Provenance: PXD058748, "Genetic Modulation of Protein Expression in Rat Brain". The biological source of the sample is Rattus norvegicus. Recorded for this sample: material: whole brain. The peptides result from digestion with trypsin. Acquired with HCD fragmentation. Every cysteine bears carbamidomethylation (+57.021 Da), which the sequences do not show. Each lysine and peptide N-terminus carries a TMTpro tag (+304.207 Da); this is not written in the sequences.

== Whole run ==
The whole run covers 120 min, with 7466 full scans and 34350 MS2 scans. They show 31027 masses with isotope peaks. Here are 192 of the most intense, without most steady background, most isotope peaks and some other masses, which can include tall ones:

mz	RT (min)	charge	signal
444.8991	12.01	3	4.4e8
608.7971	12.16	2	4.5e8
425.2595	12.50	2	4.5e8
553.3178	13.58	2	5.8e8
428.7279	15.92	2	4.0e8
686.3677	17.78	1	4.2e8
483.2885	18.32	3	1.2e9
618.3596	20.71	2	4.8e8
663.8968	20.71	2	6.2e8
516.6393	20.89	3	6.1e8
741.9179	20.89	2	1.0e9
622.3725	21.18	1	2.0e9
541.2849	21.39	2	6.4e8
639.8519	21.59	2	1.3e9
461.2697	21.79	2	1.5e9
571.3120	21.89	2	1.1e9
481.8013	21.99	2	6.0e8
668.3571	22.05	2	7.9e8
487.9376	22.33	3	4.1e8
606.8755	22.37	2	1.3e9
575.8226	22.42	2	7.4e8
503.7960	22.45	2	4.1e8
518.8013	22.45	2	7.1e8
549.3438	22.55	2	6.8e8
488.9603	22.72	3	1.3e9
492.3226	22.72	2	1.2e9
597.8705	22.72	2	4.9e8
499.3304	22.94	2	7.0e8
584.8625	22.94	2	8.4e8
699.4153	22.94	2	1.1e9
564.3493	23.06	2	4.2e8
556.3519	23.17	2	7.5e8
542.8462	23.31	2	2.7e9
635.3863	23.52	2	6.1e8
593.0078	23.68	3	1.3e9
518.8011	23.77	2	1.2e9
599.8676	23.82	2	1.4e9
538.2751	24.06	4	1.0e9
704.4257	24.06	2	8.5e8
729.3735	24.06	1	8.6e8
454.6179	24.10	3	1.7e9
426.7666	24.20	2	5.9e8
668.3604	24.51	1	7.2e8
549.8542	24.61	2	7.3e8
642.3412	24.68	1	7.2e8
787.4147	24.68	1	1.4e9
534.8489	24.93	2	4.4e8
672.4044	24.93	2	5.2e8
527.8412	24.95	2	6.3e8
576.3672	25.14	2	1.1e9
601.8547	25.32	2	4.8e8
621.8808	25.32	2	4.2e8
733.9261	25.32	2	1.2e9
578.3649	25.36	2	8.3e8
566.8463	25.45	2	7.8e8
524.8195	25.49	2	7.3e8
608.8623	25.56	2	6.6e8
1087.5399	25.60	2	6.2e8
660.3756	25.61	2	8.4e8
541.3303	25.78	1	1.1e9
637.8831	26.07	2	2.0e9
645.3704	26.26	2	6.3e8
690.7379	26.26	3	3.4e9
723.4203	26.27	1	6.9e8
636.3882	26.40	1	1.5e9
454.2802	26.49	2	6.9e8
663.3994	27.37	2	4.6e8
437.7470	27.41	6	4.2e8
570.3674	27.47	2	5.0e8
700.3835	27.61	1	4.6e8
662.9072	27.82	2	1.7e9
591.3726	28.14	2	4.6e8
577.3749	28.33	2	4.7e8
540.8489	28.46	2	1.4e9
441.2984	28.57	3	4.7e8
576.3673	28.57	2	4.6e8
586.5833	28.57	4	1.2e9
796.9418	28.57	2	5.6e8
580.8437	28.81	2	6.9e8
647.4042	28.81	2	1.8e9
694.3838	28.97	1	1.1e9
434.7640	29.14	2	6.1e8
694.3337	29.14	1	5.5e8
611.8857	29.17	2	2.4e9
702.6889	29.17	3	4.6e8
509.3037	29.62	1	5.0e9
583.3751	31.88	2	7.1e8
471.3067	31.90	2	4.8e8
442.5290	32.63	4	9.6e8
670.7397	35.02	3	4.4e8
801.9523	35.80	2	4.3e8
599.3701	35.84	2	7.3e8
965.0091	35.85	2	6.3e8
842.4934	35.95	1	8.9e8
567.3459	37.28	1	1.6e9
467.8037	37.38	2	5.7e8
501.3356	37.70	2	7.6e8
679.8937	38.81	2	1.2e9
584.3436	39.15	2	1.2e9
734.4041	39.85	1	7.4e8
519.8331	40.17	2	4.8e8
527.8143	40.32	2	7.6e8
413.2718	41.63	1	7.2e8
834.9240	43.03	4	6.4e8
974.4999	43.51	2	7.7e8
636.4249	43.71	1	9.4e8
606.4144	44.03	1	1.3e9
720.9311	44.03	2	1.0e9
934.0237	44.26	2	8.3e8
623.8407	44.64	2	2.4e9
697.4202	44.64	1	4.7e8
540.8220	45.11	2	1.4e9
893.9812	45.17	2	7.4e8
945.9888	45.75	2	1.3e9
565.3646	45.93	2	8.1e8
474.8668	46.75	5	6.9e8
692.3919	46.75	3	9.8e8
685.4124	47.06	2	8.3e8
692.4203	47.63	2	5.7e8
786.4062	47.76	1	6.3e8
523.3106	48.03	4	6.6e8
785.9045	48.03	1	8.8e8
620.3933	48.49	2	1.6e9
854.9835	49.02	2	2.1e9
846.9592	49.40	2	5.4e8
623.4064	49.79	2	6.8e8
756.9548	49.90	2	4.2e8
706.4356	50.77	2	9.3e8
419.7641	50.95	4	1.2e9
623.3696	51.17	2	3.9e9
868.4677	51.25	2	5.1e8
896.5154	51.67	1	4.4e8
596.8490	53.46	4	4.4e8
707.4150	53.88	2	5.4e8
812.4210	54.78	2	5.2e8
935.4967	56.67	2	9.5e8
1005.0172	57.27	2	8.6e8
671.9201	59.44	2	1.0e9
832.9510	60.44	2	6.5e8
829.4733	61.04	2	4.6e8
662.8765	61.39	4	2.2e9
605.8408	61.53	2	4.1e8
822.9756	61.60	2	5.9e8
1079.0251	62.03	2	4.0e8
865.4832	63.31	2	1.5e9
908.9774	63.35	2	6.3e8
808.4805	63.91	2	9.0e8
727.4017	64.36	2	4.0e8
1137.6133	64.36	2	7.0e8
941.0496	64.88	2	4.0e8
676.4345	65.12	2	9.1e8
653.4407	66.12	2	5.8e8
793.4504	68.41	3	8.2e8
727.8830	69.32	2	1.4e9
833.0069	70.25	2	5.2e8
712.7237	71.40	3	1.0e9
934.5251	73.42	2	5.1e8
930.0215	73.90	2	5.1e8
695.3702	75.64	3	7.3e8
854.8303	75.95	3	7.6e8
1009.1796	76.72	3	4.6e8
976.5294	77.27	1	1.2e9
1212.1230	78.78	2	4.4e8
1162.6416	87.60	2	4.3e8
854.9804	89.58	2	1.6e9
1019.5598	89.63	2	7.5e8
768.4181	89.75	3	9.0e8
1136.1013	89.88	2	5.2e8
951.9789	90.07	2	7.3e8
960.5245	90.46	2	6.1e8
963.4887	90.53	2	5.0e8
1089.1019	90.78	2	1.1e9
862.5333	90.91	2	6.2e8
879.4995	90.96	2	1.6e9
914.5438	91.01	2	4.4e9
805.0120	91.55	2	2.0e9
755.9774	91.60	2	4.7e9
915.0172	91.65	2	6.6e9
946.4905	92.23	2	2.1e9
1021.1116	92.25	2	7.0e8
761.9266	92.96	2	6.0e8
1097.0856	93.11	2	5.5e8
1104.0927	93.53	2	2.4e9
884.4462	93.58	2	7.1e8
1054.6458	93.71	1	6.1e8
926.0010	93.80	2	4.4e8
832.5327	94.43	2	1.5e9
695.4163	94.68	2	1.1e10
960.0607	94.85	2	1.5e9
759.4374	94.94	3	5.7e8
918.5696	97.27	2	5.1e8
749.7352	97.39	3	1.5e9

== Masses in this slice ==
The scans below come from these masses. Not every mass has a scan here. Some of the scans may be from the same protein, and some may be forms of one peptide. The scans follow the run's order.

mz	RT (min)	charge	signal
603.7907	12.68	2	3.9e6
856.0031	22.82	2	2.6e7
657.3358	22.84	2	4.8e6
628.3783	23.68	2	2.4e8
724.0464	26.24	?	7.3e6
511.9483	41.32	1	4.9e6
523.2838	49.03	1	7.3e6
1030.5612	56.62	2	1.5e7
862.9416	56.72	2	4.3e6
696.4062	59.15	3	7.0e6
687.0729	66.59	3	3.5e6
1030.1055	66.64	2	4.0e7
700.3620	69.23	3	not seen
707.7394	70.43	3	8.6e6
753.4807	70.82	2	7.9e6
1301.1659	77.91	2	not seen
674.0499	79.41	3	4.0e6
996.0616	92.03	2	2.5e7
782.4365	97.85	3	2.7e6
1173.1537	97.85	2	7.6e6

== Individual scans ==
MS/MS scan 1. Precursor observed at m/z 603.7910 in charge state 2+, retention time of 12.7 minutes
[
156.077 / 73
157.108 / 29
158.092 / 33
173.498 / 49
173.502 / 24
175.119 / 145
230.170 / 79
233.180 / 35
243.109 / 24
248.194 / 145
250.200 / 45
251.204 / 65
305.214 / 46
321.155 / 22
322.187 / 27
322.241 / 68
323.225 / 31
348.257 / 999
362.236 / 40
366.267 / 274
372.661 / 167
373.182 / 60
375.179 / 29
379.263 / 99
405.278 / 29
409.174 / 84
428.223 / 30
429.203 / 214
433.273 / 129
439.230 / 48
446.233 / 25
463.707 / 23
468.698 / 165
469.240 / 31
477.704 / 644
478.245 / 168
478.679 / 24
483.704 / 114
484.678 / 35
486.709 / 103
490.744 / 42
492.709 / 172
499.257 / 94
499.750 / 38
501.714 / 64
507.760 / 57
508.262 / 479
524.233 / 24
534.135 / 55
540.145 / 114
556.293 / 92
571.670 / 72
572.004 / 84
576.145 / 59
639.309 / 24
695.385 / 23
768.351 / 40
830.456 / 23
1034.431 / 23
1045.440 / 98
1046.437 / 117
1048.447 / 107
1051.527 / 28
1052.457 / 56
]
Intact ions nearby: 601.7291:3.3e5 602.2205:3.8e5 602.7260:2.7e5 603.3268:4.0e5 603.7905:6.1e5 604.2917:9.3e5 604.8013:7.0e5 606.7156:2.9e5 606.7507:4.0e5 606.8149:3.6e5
Assigned peaks: y1 = 175.12; y3 = 439.23; intact tag = 305.21; b4 = 768.35; y1-17 = 158.09; y1-18 = 157.11; b3 = 639.31; y2-17 = 321.16
ID: SCSETYR
Chance of being right: 0.85
From: Signal-induced proliferation-associated 1-like protein 1 (Sipa1l1, O35412)

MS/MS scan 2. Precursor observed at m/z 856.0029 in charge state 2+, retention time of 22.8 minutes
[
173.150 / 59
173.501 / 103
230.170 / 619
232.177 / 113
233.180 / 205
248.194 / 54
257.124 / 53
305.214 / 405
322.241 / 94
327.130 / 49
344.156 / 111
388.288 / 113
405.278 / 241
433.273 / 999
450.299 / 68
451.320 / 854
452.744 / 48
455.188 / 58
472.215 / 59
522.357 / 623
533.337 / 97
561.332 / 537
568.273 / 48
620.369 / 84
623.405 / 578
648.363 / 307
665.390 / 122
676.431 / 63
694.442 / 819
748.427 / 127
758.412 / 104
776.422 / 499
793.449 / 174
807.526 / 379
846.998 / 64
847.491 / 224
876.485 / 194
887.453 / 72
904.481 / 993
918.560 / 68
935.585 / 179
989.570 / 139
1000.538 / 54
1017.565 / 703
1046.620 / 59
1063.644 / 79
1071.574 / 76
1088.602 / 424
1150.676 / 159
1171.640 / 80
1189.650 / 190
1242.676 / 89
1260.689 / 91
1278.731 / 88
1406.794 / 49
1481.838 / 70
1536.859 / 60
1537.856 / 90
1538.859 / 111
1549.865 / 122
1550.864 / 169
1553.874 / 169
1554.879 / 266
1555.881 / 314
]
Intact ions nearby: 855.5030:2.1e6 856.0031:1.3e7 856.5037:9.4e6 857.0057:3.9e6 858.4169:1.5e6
Assigned peaks: b1 = 433.27; b5 = 904.48; y1 = 451.32; y4 = 694.44; b6 = 1017.57; y2 = 522.36; y3 = 623.41; b2 = 561.33; b4 = 776.42; b7 = 1088.60; intact tag = 305.21; y5 = 807.53; b3 = 648.36; a1 = 405.28; prec-17^2 = 847.49; a5 = 876.49; b8 = 1189.65; y6 = 935.59; y8 = 1150.68; a6 = 989.57; a4 = 748.43; int. QSQ = 344.16; b4-18 = 758.41; a2 = 533.34; b9 = 1260.69; b9-18 = 1242.68; y9 = 1278.73; a3 = 620.37; b8-18 = 1171.64; y7 = 1063.64; b7-17 = 1071.57; b5-17 = 887.45; y6-17 = 918.56; prec-18^2 = 847.00; y4-18 = 676.43; y7-17 = 1046.62; int. QSQQ = 472.22; b6-17 = 1000.54; int. QQ = 257.12
ID: QQSQQIATAK
Chance of being right: 0.99
From: Rho GTPase-activating protein 35 (Arhgap35, P81128)

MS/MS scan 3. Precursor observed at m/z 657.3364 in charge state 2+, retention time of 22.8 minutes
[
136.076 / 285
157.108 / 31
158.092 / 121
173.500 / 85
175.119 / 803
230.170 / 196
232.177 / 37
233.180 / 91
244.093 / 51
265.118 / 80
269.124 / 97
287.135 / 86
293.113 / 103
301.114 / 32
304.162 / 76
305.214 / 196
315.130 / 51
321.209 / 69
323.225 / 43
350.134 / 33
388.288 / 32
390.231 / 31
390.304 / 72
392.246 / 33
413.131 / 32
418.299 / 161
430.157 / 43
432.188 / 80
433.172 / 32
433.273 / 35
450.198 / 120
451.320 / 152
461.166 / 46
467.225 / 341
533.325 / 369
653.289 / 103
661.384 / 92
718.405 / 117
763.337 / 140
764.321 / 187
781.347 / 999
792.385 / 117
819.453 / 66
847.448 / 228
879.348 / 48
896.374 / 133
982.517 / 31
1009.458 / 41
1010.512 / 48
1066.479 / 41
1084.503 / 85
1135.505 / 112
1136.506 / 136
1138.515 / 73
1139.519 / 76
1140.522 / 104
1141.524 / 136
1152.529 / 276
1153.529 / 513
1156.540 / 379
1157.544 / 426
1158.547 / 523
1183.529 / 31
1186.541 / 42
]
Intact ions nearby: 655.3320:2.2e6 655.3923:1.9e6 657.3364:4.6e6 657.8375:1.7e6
Assigned peaks: y6 = 781.35; y1 = 175.12; b2 = 533.33; y3 = 467.23; immonium Y = 136.08; b5 = 847.45; intact tag = 305.21; y6-17 = 764.32; b1 = 418.30; y6-18 = 763.34; y7 = 896.37; y1-17 = 158.09; y3-17 = 450.20; b4 = 718.41; y5 = 653.29; int. EY = 293.11; b3 = 661.38; y2-17 = 287.14; int. EY-28 = 265.12; y2 = 304.16; a1 = 390.30; a5 = 819.45; int. QGE = 315.13; int. DQ = 244.09; b6 = 1010.51; y7-17 = 879.35; int. DQGE = 430.16; int. GEY = 350.13; int. DQG = 301.11; y1-18 = 157.11; a6 = 982.52
ID: LDQGEYER
Chance of being right: 0.99
From: Ankyrin repeat and IBR domain-containing protein 1 (Ankib1, D4A731)

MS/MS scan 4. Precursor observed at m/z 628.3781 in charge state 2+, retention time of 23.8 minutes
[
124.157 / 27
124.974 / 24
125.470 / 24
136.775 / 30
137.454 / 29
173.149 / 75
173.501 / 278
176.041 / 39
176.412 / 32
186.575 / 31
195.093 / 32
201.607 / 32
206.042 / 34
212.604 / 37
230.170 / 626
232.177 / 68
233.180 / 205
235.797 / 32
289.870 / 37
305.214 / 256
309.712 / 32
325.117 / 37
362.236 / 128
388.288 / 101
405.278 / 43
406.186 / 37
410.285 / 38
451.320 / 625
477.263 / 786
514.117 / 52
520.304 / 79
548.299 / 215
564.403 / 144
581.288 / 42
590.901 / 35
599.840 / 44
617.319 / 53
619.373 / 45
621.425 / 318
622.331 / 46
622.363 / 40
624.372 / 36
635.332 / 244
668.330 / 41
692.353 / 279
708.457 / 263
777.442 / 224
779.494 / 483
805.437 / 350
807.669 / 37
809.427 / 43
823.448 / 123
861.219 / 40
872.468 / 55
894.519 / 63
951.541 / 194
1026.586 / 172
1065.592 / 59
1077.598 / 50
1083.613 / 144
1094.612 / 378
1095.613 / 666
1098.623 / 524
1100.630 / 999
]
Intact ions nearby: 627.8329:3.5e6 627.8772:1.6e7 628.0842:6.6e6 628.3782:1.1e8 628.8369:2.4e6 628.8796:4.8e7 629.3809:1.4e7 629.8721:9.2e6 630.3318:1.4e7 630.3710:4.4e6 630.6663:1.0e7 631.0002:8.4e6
Assigned peaks: b2 = 477.26; y1 = 451.32; y5 = 779.49; b6 = 805.44; y3 = 621.43; b5 = 692.35; y4 = 708.46; intact tag = 305.21; b4 = 635.33; a6 = 777.44; b3 = 548.30; y2 = 564.40; b1 = 362.24; a3 = 520.30; y6 = 894.52; b4-18 = 617.32; prec-18^2 = 619.37
ID: GDASGLK
Chance of being right: 0.99
From: Mitochondrial import receptor subunit TOM70 (Tomm70, Q75Q39)

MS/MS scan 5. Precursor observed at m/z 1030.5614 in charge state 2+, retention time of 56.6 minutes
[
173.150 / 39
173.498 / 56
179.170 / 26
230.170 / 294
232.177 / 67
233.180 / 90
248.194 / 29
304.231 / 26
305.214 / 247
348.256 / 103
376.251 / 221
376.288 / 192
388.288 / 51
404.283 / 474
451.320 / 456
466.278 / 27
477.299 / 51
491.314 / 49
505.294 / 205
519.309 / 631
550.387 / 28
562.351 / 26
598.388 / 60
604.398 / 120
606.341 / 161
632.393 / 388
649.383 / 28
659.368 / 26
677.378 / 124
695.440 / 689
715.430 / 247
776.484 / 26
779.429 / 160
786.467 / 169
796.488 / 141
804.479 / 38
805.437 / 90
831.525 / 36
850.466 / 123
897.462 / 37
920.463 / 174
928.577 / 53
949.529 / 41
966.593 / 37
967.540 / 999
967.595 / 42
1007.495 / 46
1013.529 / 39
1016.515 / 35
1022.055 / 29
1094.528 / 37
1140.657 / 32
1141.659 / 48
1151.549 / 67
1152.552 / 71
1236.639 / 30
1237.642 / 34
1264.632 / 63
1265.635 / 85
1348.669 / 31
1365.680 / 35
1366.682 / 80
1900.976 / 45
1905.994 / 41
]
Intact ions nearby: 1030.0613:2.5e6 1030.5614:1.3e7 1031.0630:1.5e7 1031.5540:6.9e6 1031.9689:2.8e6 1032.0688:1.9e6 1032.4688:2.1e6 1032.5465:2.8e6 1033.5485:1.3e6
Assigned peaks: y3 = 695.44; y1 = 451.32; intact tag = 305.21; b1 = 376.25; b2 = 505.29; b6 = 920.46; b3 = 606.34; y4 = 796.49; b4 = 677.38; a1 = 348.26; b5 = 805.44; b10 13C = 1265.64; b9 13C = 1152.55; b9 = 1151.55; b10 = 1264.63; y2 = 598.39; a2 = 477.30; b7 = 1007.50; y6 13C = 967.60; y6 = 966.59; b8 = 1094.53; b11 = 1365.68; a10 13C = 1237.64; y8 = 1140.66; a10 = 1236.64; prec-17^2 = 1022.06; a4 = 649.38; b4-18 = 659.37
ID: AETAQDSSGLTPFK
Chance of being right: 0.99
From: WASH complex subunit 2 (Washc2, Q80X08)

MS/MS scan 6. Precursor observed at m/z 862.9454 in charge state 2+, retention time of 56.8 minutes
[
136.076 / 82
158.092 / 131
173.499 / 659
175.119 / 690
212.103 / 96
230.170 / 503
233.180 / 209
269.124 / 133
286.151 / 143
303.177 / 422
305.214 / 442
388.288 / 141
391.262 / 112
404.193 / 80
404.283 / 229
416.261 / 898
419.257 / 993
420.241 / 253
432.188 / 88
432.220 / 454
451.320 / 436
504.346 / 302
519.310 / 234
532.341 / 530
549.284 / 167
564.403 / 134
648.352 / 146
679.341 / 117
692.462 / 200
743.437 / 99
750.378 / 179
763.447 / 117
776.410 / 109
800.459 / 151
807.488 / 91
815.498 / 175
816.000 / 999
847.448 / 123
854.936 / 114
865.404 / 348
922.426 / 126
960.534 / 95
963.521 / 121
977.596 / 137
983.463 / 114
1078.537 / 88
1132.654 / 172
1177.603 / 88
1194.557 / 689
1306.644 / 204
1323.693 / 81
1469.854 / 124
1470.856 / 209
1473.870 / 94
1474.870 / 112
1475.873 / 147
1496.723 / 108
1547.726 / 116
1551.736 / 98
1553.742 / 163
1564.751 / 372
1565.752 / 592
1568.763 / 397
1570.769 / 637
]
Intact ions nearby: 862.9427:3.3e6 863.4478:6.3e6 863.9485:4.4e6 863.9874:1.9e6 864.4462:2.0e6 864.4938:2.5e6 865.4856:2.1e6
Assigned peaks: y1 = 175.12; y3 = 432.22; intact tag = 305.21; y2 = 303.18; b1 = 420.24; b2 = 549.28; b3 = 648.35; y2-17 = 286.15; y1-17 = 158.09; b5 = 847.45; b4 = 776.41; b6 = 960.53
ID: DEVQALAFDEQR
Chance of being right: 0.99
From: Complement C1q tumor necrosis factor-related protein 4 (C1qtnf4, A6HN85)

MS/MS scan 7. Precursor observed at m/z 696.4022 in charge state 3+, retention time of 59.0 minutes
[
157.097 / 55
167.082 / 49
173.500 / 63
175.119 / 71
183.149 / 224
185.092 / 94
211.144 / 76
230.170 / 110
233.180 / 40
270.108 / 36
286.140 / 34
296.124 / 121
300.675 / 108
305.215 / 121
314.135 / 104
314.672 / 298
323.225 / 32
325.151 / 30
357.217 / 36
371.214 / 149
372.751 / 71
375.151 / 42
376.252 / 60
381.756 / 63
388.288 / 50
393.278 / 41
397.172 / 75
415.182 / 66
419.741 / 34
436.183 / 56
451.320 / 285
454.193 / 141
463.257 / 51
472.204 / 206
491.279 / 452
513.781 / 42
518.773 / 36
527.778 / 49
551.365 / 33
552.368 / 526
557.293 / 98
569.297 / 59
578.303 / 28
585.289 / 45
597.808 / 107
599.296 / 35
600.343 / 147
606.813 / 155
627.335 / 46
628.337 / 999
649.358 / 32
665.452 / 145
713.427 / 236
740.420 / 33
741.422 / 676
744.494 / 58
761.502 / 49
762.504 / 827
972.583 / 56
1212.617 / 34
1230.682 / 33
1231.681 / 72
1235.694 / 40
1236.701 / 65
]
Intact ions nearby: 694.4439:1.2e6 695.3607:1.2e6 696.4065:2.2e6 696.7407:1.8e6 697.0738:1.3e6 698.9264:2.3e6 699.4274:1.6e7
Assigned peaks: b3 = 628.34; y4 = 762.50; b4 = 741.42; y2 = 552.37; b2 = 491.28; b3^2 = 314.67; y1 = 451.32; a4 = 713.43; int. IP-28 = 183.15; int. PSETG = 472.20; b9^2 = 606.81; b4^2 = 371.21; a3 = 600.34; y3 = 665.45; int. PSE-18 = 296.12; intact tag = 305.22; b9-18^2 = 597.81; int. PSE = 314.14; int. PS = 185.09; int. IP = 211.14; y4-18^2 = 372.75; int. PSET = 415.18; y4^2 = 381.76; b1 = 376.25; b8-18^2 = 569.30; y4-18 = 744.49; int. PS-28 = 157.10; b6^2 = 463.26; b7^2 = 527.78; int. PS-18 = 167.08; int. PSETGI = 585.29; int. SETG = 375.15; b7-18^2 = 518.77; b9 = 1212.62; b5^2 = 419.74; b8^2 = 578.30
ID: ADHIPSETGIPLTK
Chance of being right: 0.99
From: Microtubule-actin crosslinking factor 1 (Macf1, M9MMM9)

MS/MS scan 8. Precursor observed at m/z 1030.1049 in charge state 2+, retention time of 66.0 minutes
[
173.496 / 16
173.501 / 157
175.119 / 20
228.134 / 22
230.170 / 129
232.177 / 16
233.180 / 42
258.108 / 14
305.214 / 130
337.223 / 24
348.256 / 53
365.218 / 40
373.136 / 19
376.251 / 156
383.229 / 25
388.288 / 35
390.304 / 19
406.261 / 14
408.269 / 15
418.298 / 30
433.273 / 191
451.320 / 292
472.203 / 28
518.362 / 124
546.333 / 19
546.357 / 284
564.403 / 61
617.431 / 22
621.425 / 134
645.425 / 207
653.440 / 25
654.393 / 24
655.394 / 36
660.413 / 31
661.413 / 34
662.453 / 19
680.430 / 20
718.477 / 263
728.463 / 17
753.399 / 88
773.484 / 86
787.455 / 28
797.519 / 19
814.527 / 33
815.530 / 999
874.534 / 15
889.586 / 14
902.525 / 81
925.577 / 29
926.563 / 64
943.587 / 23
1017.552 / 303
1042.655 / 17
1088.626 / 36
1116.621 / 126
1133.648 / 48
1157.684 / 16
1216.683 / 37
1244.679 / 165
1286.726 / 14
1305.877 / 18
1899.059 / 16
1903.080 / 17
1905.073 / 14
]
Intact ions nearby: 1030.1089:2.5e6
Assigned peaks: y5 = 815.53; b7 = 1017.55; y1 = 451.32; b3 = 546.36; y4 = 718.48; b4 = 645.43; b2 = 433.27; b9 = 1244.68; b1 = 376.25; y3 = 621.43; intact tag = 305.21; b8 = 1116.62; a3 = 518.36; b5 = 773.48; b6 = 902.53; y6-17 = 926.56; y2 = 564.40; a1 = 348.26; int. PPGL = 365.22; a9 = 1216.68; a8 = 1088.63; int. VQED = 472.20; y6 = 943.59; a4 = 617.43; int. VQ = 228.13; int. QED = 373.14; y7 = 1042.66; y8 = 1157.68; a6 = 874.53; y9 = 1286.73; int. QE = 258.11
ID: AGIVQEDVQPPGLK
Chance of being right: 0.99
From: Small integral membrane protein 20 (Smim20, C0HLM6)

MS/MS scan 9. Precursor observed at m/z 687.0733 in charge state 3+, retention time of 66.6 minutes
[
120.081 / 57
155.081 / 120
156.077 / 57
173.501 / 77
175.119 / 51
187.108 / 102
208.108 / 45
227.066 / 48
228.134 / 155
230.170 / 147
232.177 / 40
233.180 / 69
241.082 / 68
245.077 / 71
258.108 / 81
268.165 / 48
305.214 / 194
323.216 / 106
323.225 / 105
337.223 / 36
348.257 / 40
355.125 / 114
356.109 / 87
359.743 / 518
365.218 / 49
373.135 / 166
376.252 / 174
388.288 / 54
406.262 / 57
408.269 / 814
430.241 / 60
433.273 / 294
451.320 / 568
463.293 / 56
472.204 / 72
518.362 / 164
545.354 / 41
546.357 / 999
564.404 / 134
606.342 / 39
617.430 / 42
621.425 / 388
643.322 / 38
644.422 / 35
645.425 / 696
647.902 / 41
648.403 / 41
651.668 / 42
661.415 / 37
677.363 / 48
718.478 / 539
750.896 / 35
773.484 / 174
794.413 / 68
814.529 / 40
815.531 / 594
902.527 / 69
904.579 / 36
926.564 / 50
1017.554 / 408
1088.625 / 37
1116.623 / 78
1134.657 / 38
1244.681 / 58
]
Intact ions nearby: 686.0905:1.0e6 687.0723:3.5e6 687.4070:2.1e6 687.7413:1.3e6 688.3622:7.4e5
The same neutral mass as scan 8, in a different charge state. Shared peaks include scan 8's b7, b8, b9, y1, y2, y3, y4 and y5.
Assigned peaks: b3 = 546.36; y5^2 = 408.27; b4 = 645.43; y5 = 815.53; y1 = 451.32; y4 = 718.48; y4^2 = 359.74; b7 = 1017.55; y3 = 621.43; b2 = 433.27; intact tag = 305.21; b1 = 376.25; b5 = 773.48; int. QED = 373.14; a3 = 518.36; int. VQ = 228.13; y2 = 564.40; int. PG = 155.08; int. QED-18 = 355.13; int. QE = 258.11; b8 = 1116.62; int. VQED = 472.20; int. ED = 245.08; b6 = 902.53; b9 = 1244.68; y6-17 = 926.56; int. PPGL = 365.22; int. ED-18 = 227.07; int. PGL = 268.17; a4 = 617.43; a1 = 348.26; a8 = 1088.63
ID: AGIVQEDVQPPGLK
Chance of being right: 0.99
From: Small integral membrane protein 20 (Smim20, C0HLM6)

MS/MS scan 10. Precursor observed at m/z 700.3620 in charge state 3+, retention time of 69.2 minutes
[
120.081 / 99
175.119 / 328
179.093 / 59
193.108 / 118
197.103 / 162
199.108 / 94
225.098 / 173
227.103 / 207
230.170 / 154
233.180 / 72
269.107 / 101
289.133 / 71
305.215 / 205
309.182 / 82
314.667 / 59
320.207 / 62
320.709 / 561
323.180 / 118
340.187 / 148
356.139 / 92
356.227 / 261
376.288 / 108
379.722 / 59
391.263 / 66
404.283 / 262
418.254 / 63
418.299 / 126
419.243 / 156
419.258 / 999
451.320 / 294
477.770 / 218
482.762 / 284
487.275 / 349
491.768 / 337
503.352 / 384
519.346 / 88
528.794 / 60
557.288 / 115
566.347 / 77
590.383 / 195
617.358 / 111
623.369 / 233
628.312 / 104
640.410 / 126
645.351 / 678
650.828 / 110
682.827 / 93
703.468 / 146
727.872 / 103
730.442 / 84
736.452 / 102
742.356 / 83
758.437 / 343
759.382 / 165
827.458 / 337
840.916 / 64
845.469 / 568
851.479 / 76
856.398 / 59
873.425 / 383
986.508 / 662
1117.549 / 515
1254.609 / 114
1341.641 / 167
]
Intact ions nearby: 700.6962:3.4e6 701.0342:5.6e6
Assigned peaks: b1 = 419.26; b3 = 645.35; y8 = 986.51; b5 = 845.47; y9 = 1117.55; y7 = 873.43; b4 = 758.44; b6^2 = 491.77; b5-18 = 827.46; y1 = 175.12; b6-18^2 = 482.76; int. PE = 227.10; intact tag = 305.22; int. SH = 225.10; y11 = 1341.64; y6 = 759.38; int. SH-28 = 197.10; y3 = 419.24; int. PEI = 340.19; b7^2 = 557.29; y10 = 1254.61; a3 = 617.36; y5-17 = 628.31; b10^2 = 727.87; int. HM = 269.11; int. PE-28 = 199.11; int. SHM = 356.14; a4 = 730.44; y6-17 = 742.36; y2-17 = 289.13; a1 = 391.26; b12^2 = 840.92; y7-17 = 856.40
ID: NPEISHMLNNPELMR
Chance of being right: 0.99
From: Ubiquilin-4 (Ubqln4, D4A3P1)
Likely interfering peptide: VVHAFDM[Oxidation]EDLGDK (3+), giving y1 = 451.32; b2 = 503.35; y2 = 566.35; y3 = 623.37; b3 = 640.41; y4 = 736.45; y5 = 851.48

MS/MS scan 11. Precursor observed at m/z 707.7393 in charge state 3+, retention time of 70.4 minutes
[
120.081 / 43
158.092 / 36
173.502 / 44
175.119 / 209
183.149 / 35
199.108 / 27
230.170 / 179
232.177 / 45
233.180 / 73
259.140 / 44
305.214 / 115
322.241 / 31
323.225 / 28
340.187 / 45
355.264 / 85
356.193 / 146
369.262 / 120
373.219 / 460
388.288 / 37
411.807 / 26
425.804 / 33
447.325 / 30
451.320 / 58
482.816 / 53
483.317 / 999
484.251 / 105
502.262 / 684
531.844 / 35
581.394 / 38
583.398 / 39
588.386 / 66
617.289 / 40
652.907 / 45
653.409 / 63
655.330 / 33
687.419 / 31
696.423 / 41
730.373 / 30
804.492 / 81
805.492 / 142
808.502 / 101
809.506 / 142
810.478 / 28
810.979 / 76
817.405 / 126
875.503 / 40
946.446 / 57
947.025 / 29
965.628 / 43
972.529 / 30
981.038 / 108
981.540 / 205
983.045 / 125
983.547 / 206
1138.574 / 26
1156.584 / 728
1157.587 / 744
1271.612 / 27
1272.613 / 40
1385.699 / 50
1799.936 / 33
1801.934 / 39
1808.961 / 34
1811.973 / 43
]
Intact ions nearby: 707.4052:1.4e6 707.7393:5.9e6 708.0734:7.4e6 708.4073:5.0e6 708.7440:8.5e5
Assigned peaks: b3^2 = 483.32; y10 13C = 1157.59; y10 = 1156.58; y4 = 502.26; y3 = 373.22; y1 = 175.12; y3-17 = 356.19; y7 = 817.41; b1^2 = 369.26; intact tag = 305.21; y4-18 = 484.25; b5^2 = 588.39; b6^2 13C = 653.41; y8 = 946.45; b6^2 = 652.91; int. PLE = 340.19; y2-17 = 259.14; b3 = 965.63; b7^2 = 696.42; y5 = 617.29; y11 13C = 1272.61; y1-17 = 158.09; b4^2 = 531.84; b2^2 = 425.80; int. PLESLD = 655.33; b7-18^2 = 687.42; y6 = 730.37; b9^2 = 810.48; int. PT = 199.11; y11 = 1271.61; y10-18 = 1138.57
ID: KLDPLESLDEPTR
Chance of being right: 0.99
From: Zinc finger ZZ-type and EF-hand domain containing 1 (Zzef1, D3ZG78)

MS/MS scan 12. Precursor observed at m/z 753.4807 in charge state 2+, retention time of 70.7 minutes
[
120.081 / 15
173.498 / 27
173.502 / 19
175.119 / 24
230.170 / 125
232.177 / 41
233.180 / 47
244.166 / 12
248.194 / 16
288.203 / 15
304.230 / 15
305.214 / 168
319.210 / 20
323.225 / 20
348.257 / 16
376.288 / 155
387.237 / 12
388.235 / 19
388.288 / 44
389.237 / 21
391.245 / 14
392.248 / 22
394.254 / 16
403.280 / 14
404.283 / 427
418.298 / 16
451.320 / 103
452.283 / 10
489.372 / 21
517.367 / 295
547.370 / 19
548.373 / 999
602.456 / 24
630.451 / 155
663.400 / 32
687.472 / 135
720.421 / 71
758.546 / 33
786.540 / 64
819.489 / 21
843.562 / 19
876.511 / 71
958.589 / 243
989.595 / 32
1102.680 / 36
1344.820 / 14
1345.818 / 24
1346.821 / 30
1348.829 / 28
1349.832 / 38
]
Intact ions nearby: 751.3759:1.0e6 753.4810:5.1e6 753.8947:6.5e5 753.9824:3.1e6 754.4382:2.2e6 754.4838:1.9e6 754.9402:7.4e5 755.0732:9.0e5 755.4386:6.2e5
Assigned peaks: y2 = 548.37; b1 = 404.28; b2 = 517.37; b7 = 958.59; intact tag = 305.21; b3 = 630.45; a1 = 376.29; b4 = 687.47; y1 = 451.32; y6 = 876.51; y4 = 720.42; b5 = 786.54; y8 = 1102.68; a5 = 758.55; y3 = 663.40; y7 = 989.60; a3 = 602.46; a2 = 489.37; y5 = 819.49; b6 = 843.56
ID: VLLGVGDPK
Chance of being right: 0.99
From: Nucleolar protein 56 (Nop56, F7FCF9)

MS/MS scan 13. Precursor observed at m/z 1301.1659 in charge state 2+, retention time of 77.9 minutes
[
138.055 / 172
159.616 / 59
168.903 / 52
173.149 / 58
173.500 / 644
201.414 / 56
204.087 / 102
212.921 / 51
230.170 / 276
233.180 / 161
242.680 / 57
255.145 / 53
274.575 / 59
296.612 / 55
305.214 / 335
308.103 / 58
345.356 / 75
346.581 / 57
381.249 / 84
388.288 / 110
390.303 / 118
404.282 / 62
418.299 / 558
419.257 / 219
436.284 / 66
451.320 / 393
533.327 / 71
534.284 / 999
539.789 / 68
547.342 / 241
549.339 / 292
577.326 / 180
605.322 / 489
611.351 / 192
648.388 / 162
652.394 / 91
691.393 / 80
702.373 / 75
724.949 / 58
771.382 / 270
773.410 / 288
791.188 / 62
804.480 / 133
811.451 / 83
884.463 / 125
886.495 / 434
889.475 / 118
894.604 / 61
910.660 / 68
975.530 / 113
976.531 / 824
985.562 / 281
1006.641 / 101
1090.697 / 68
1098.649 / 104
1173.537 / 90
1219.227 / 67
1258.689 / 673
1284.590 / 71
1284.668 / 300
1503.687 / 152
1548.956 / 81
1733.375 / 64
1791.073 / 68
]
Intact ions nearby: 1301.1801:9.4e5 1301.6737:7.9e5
Assigned peaks: b2 = 534.28; b3 = 605.32; b6 = 886.50; y1 = 451.32; intact tag = 305.21; b5 = 773.41; b7 = 985.56; y3 = 771.38; b1 = 419.26; y2 = 611.35; a3 = 577.33; y9 = 1503.69; y4 = 884.46; b8 = 1098.65; y6 = 1173.54; int. PALV = 381.25; b4 = 702.37
ID: NDAPALVITTQCEICCK
Chance of being right: 0.99
From: Vacuolar protein sorting 13 homolog A (Vps13a, A0A8I5ZVN0)

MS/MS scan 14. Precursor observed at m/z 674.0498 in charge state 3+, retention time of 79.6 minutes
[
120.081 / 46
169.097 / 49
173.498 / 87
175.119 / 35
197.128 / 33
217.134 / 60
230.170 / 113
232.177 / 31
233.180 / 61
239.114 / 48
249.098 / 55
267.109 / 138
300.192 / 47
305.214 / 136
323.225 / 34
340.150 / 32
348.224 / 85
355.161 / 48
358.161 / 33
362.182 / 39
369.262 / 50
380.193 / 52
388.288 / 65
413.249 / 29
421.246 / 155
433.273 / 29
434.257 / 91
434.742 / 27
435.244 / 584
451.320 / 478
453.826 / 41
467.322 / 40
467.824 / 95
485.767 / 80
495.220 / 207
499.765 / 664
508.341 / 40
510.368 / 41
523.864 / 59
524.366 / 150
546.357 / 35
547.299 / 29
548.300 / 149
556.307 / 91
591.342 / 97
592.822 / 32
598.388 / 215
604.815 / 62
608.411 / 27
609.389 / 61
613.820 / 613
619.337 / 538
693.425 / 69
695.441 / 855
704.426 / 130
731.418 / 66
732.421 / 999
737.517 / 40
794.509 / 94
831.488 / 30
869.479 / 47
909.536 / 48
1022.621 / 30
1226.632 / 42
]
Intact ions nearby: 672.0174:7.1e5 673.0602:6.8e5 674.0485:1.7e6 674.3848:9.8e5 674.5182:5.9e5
Assigned peaks: b4 = 732.42; y3 = 695.44; b6^2 = 499.77; b8^2 = 613.82; b5^2 = 435.24; b3 = 619.34; y1 = 451.32; y2 = 598.39; int. HELD = 495.22; b2 = 548.30; int. HE = 267.11; intact tag = 305.21; a4 = 704.43; a3 = 591.34; y4 = 794.51; b1 = 434.26; b7^2 = 556.31; y3^2 = 348.22; b8-18^2 = 604.82; int. HE-18 = 249.10; int. LHE = 380.19; int. HE-28 = 239.11; y5 = 909.54; b5 = 869.48; immonium F = 120.08; b8 = 1226.63; int. LHE-18 = 362.18; int. ELD = 358.16; int. VP = 197.13; int. ELD-18 = 340.15; y6 = 1022.62; b7-18^2 = 547.30
ID: ENALHELDVPFK
Chance of being right: 0.99
From: Vacuolar protein sorting 13 homolog A (Vps13a, A0A8I5ZVN0)

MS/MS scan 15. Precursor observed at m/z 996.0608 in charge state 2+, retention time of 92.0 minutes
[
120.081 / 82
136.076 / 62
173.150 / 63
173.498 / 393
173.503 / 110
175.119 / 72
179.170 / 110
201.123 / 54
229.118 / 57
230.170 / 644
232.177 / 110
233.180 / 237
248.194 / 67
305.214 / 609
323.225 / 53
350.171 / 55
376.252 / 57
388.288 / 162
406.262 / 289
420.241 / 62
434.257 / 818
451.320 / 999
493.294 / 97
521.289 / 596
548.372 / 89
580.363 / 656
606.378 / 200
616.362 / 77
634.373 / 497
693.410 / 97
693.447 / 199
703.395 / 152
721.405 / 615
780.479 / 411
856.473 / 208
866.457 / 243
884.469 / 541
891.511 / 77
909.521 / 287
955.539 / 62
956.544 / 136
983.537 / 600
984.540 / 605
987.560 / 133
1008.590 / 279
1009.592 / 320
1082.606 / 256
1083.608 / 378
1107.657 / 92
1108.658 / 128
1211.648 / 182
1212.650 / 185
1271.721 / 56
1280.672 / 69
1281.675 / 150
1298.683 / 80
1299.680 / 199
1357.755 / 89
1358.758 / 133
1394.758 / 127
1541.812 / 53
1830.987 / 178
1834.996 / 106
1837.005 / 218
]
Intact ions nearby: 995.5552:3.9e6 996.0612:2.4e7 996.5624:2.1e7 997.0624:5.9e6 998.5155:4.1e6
Assigned peaks: y1 = 451.32; b1 = 434.26; y2 = 580.36; b4 = 721.41; intact tag = 305.21; b6 13C = 984.54; b6 = 983.54; b2 = 521.29; b5 = 884.47; b3 = 634.37; y4 = 780.48; y6 13C = 1009.59; a1 = 406.26; y5 = 909.52; y6 = 1008.59; b7 = 1082.61; b5-18 = 866.46; a5 = 856.47; a3 = 606.38; y3 = 693.45; b8 13C = 1212.65; b8 = 1211.65; b4-18 = 703.40; y9 13C = 1358.76; a2 = 493.29; a4 = 693.41; y7 = 1107.66; y9 = 1357.76; b9 = 1298.68; y5-18 = 891.51; b3-18 = 616.36; b9-18 = 1280.67; immonium Y = 136.08; a6 = 955.54; int. VE = 229.12; int. SYV = 350.17; int. SL = 201.12
ID: ESLSYVVESIEK
Chance of being right: 0.99
From: Rho GTPase-activating protein 35 (Arhgap35, P81128)

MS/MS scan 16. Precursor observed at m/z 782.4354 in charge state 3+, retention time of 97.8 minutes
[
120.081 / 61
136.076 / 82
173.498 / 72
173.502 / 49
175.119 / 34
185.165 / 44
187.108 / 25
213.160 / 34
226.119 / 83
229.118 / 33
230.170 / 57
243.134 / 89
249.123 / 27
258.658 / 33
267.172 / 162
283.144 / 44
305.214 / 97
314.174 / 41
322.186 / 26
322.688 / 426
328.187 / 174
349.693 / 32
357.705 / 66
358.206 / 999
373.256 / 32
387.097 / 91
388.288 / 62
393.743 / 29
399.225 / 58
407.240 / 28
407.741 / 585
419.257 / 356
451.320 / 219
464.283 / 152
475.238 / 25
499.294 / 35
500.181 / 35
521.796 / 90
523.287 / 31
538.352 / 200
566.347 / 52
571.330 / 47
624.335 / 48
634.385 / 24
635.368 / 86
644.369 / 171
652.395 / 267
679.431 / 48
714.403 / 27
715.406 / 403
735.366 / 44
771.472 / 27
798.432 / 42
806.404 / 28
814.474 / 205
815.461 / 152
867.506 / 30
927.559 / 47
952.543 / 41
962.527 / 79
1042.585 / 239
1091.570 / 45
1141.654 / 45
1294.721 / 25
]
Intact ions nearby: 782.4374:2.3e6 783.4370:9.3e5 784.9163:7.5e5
Assigned peaks: b4 = 715.41; b1 = 419.26; y3 = 652.40; b7 = 1042.59; y1 = 451.32; b5 = 814.47; y2 = 538.35; int. VLD = 328.19; b3 = 644.37; y4 = 815.46; intact tag = 305.21; y3-17 = 635.37; immonium Y = 136.08; y5 = 962.53; immonium F = 120.08; y4-18^2 = 399.23; int. PQAVLD = 624.34; b6 = 927.56; b8 = 1141.65; y6 = 1091.57; y4-17 = 798.43; y3-18 = 634.39
ID: NPQAVLDVLEFYNSK
Chance of being right: 0.99
From: Serine/threonine-protein kinase PAK 1 (Pak1, P35465)

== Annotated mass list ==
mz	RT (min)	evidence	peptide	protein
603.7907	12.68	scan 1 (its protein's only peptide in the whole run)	SCSETYR	Sipa1l1 (rests on one peptide)
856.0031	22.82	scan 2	QQSQQIATAK	Arhgap35
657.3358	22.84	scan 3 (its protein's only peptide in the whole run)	LDQGEYER	Ankib1 (rests on one peptide)
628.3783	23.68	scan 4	GDASGLK	Tomm70
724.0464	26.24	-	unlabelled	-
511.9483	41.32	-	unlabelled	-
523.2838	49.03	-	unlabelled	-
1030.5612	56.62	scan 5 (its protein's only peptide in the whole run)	AETAQDSSGLTPFK	Washc2 (rests on one peptide)
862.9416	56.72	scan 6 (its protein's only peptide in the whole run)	DEVQALAFDEQR	C1qtnf4 (rests on one peptide)
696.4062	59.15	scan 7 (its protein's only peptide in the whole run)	ADHIPSETGIPLTK	Macf1 (rests on one peptide)
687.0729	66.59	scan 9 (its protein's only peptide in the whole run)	AGIVQEDVQPPGLK	Smim20 (rests on one peptide)
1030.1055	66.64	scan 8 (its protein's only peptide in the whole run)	AGIVQEDVQPPGLK	Smim20 (rests on one peptide)
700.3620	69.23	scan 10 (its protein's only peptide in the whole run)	NPEISHMLNNPELMR	Ubqln4 (rests on one peptide)
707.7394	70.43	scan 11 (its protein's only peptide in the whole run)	KLDPLESLDEPTR	Zzef1 (rests on one peptide)
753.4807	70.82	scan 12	VLLGVGDPK	Nop56
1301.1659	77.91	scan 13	NDAPALVITTQCEICCK	Vps13a
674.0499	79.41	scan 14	ENALHELDVPFK	Vps13a
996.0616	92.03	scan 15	ESLSYVVESIEK	Arhgap35
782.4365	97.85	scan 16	NPQAVLDVLEFYNSK	Pak1
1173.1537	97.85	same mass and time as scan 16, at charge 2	NPQAVLDVLEFYNSK	Pak1

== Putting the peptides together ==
- Scans 2 and 15: 2 peptides of Rho GTPase-activating protein 35 (Arhgap35, P81128). These scans cover residues 265-274 and 669-680 of its 1499 residues.
- Scans 13 and 14: 2 peptides of Vacuolar protein sorting 13 homolog A (Vps13a, A0A8I5ZVN0). These scans cover residues 45-56 and 1565-1581 of its 3456 residues.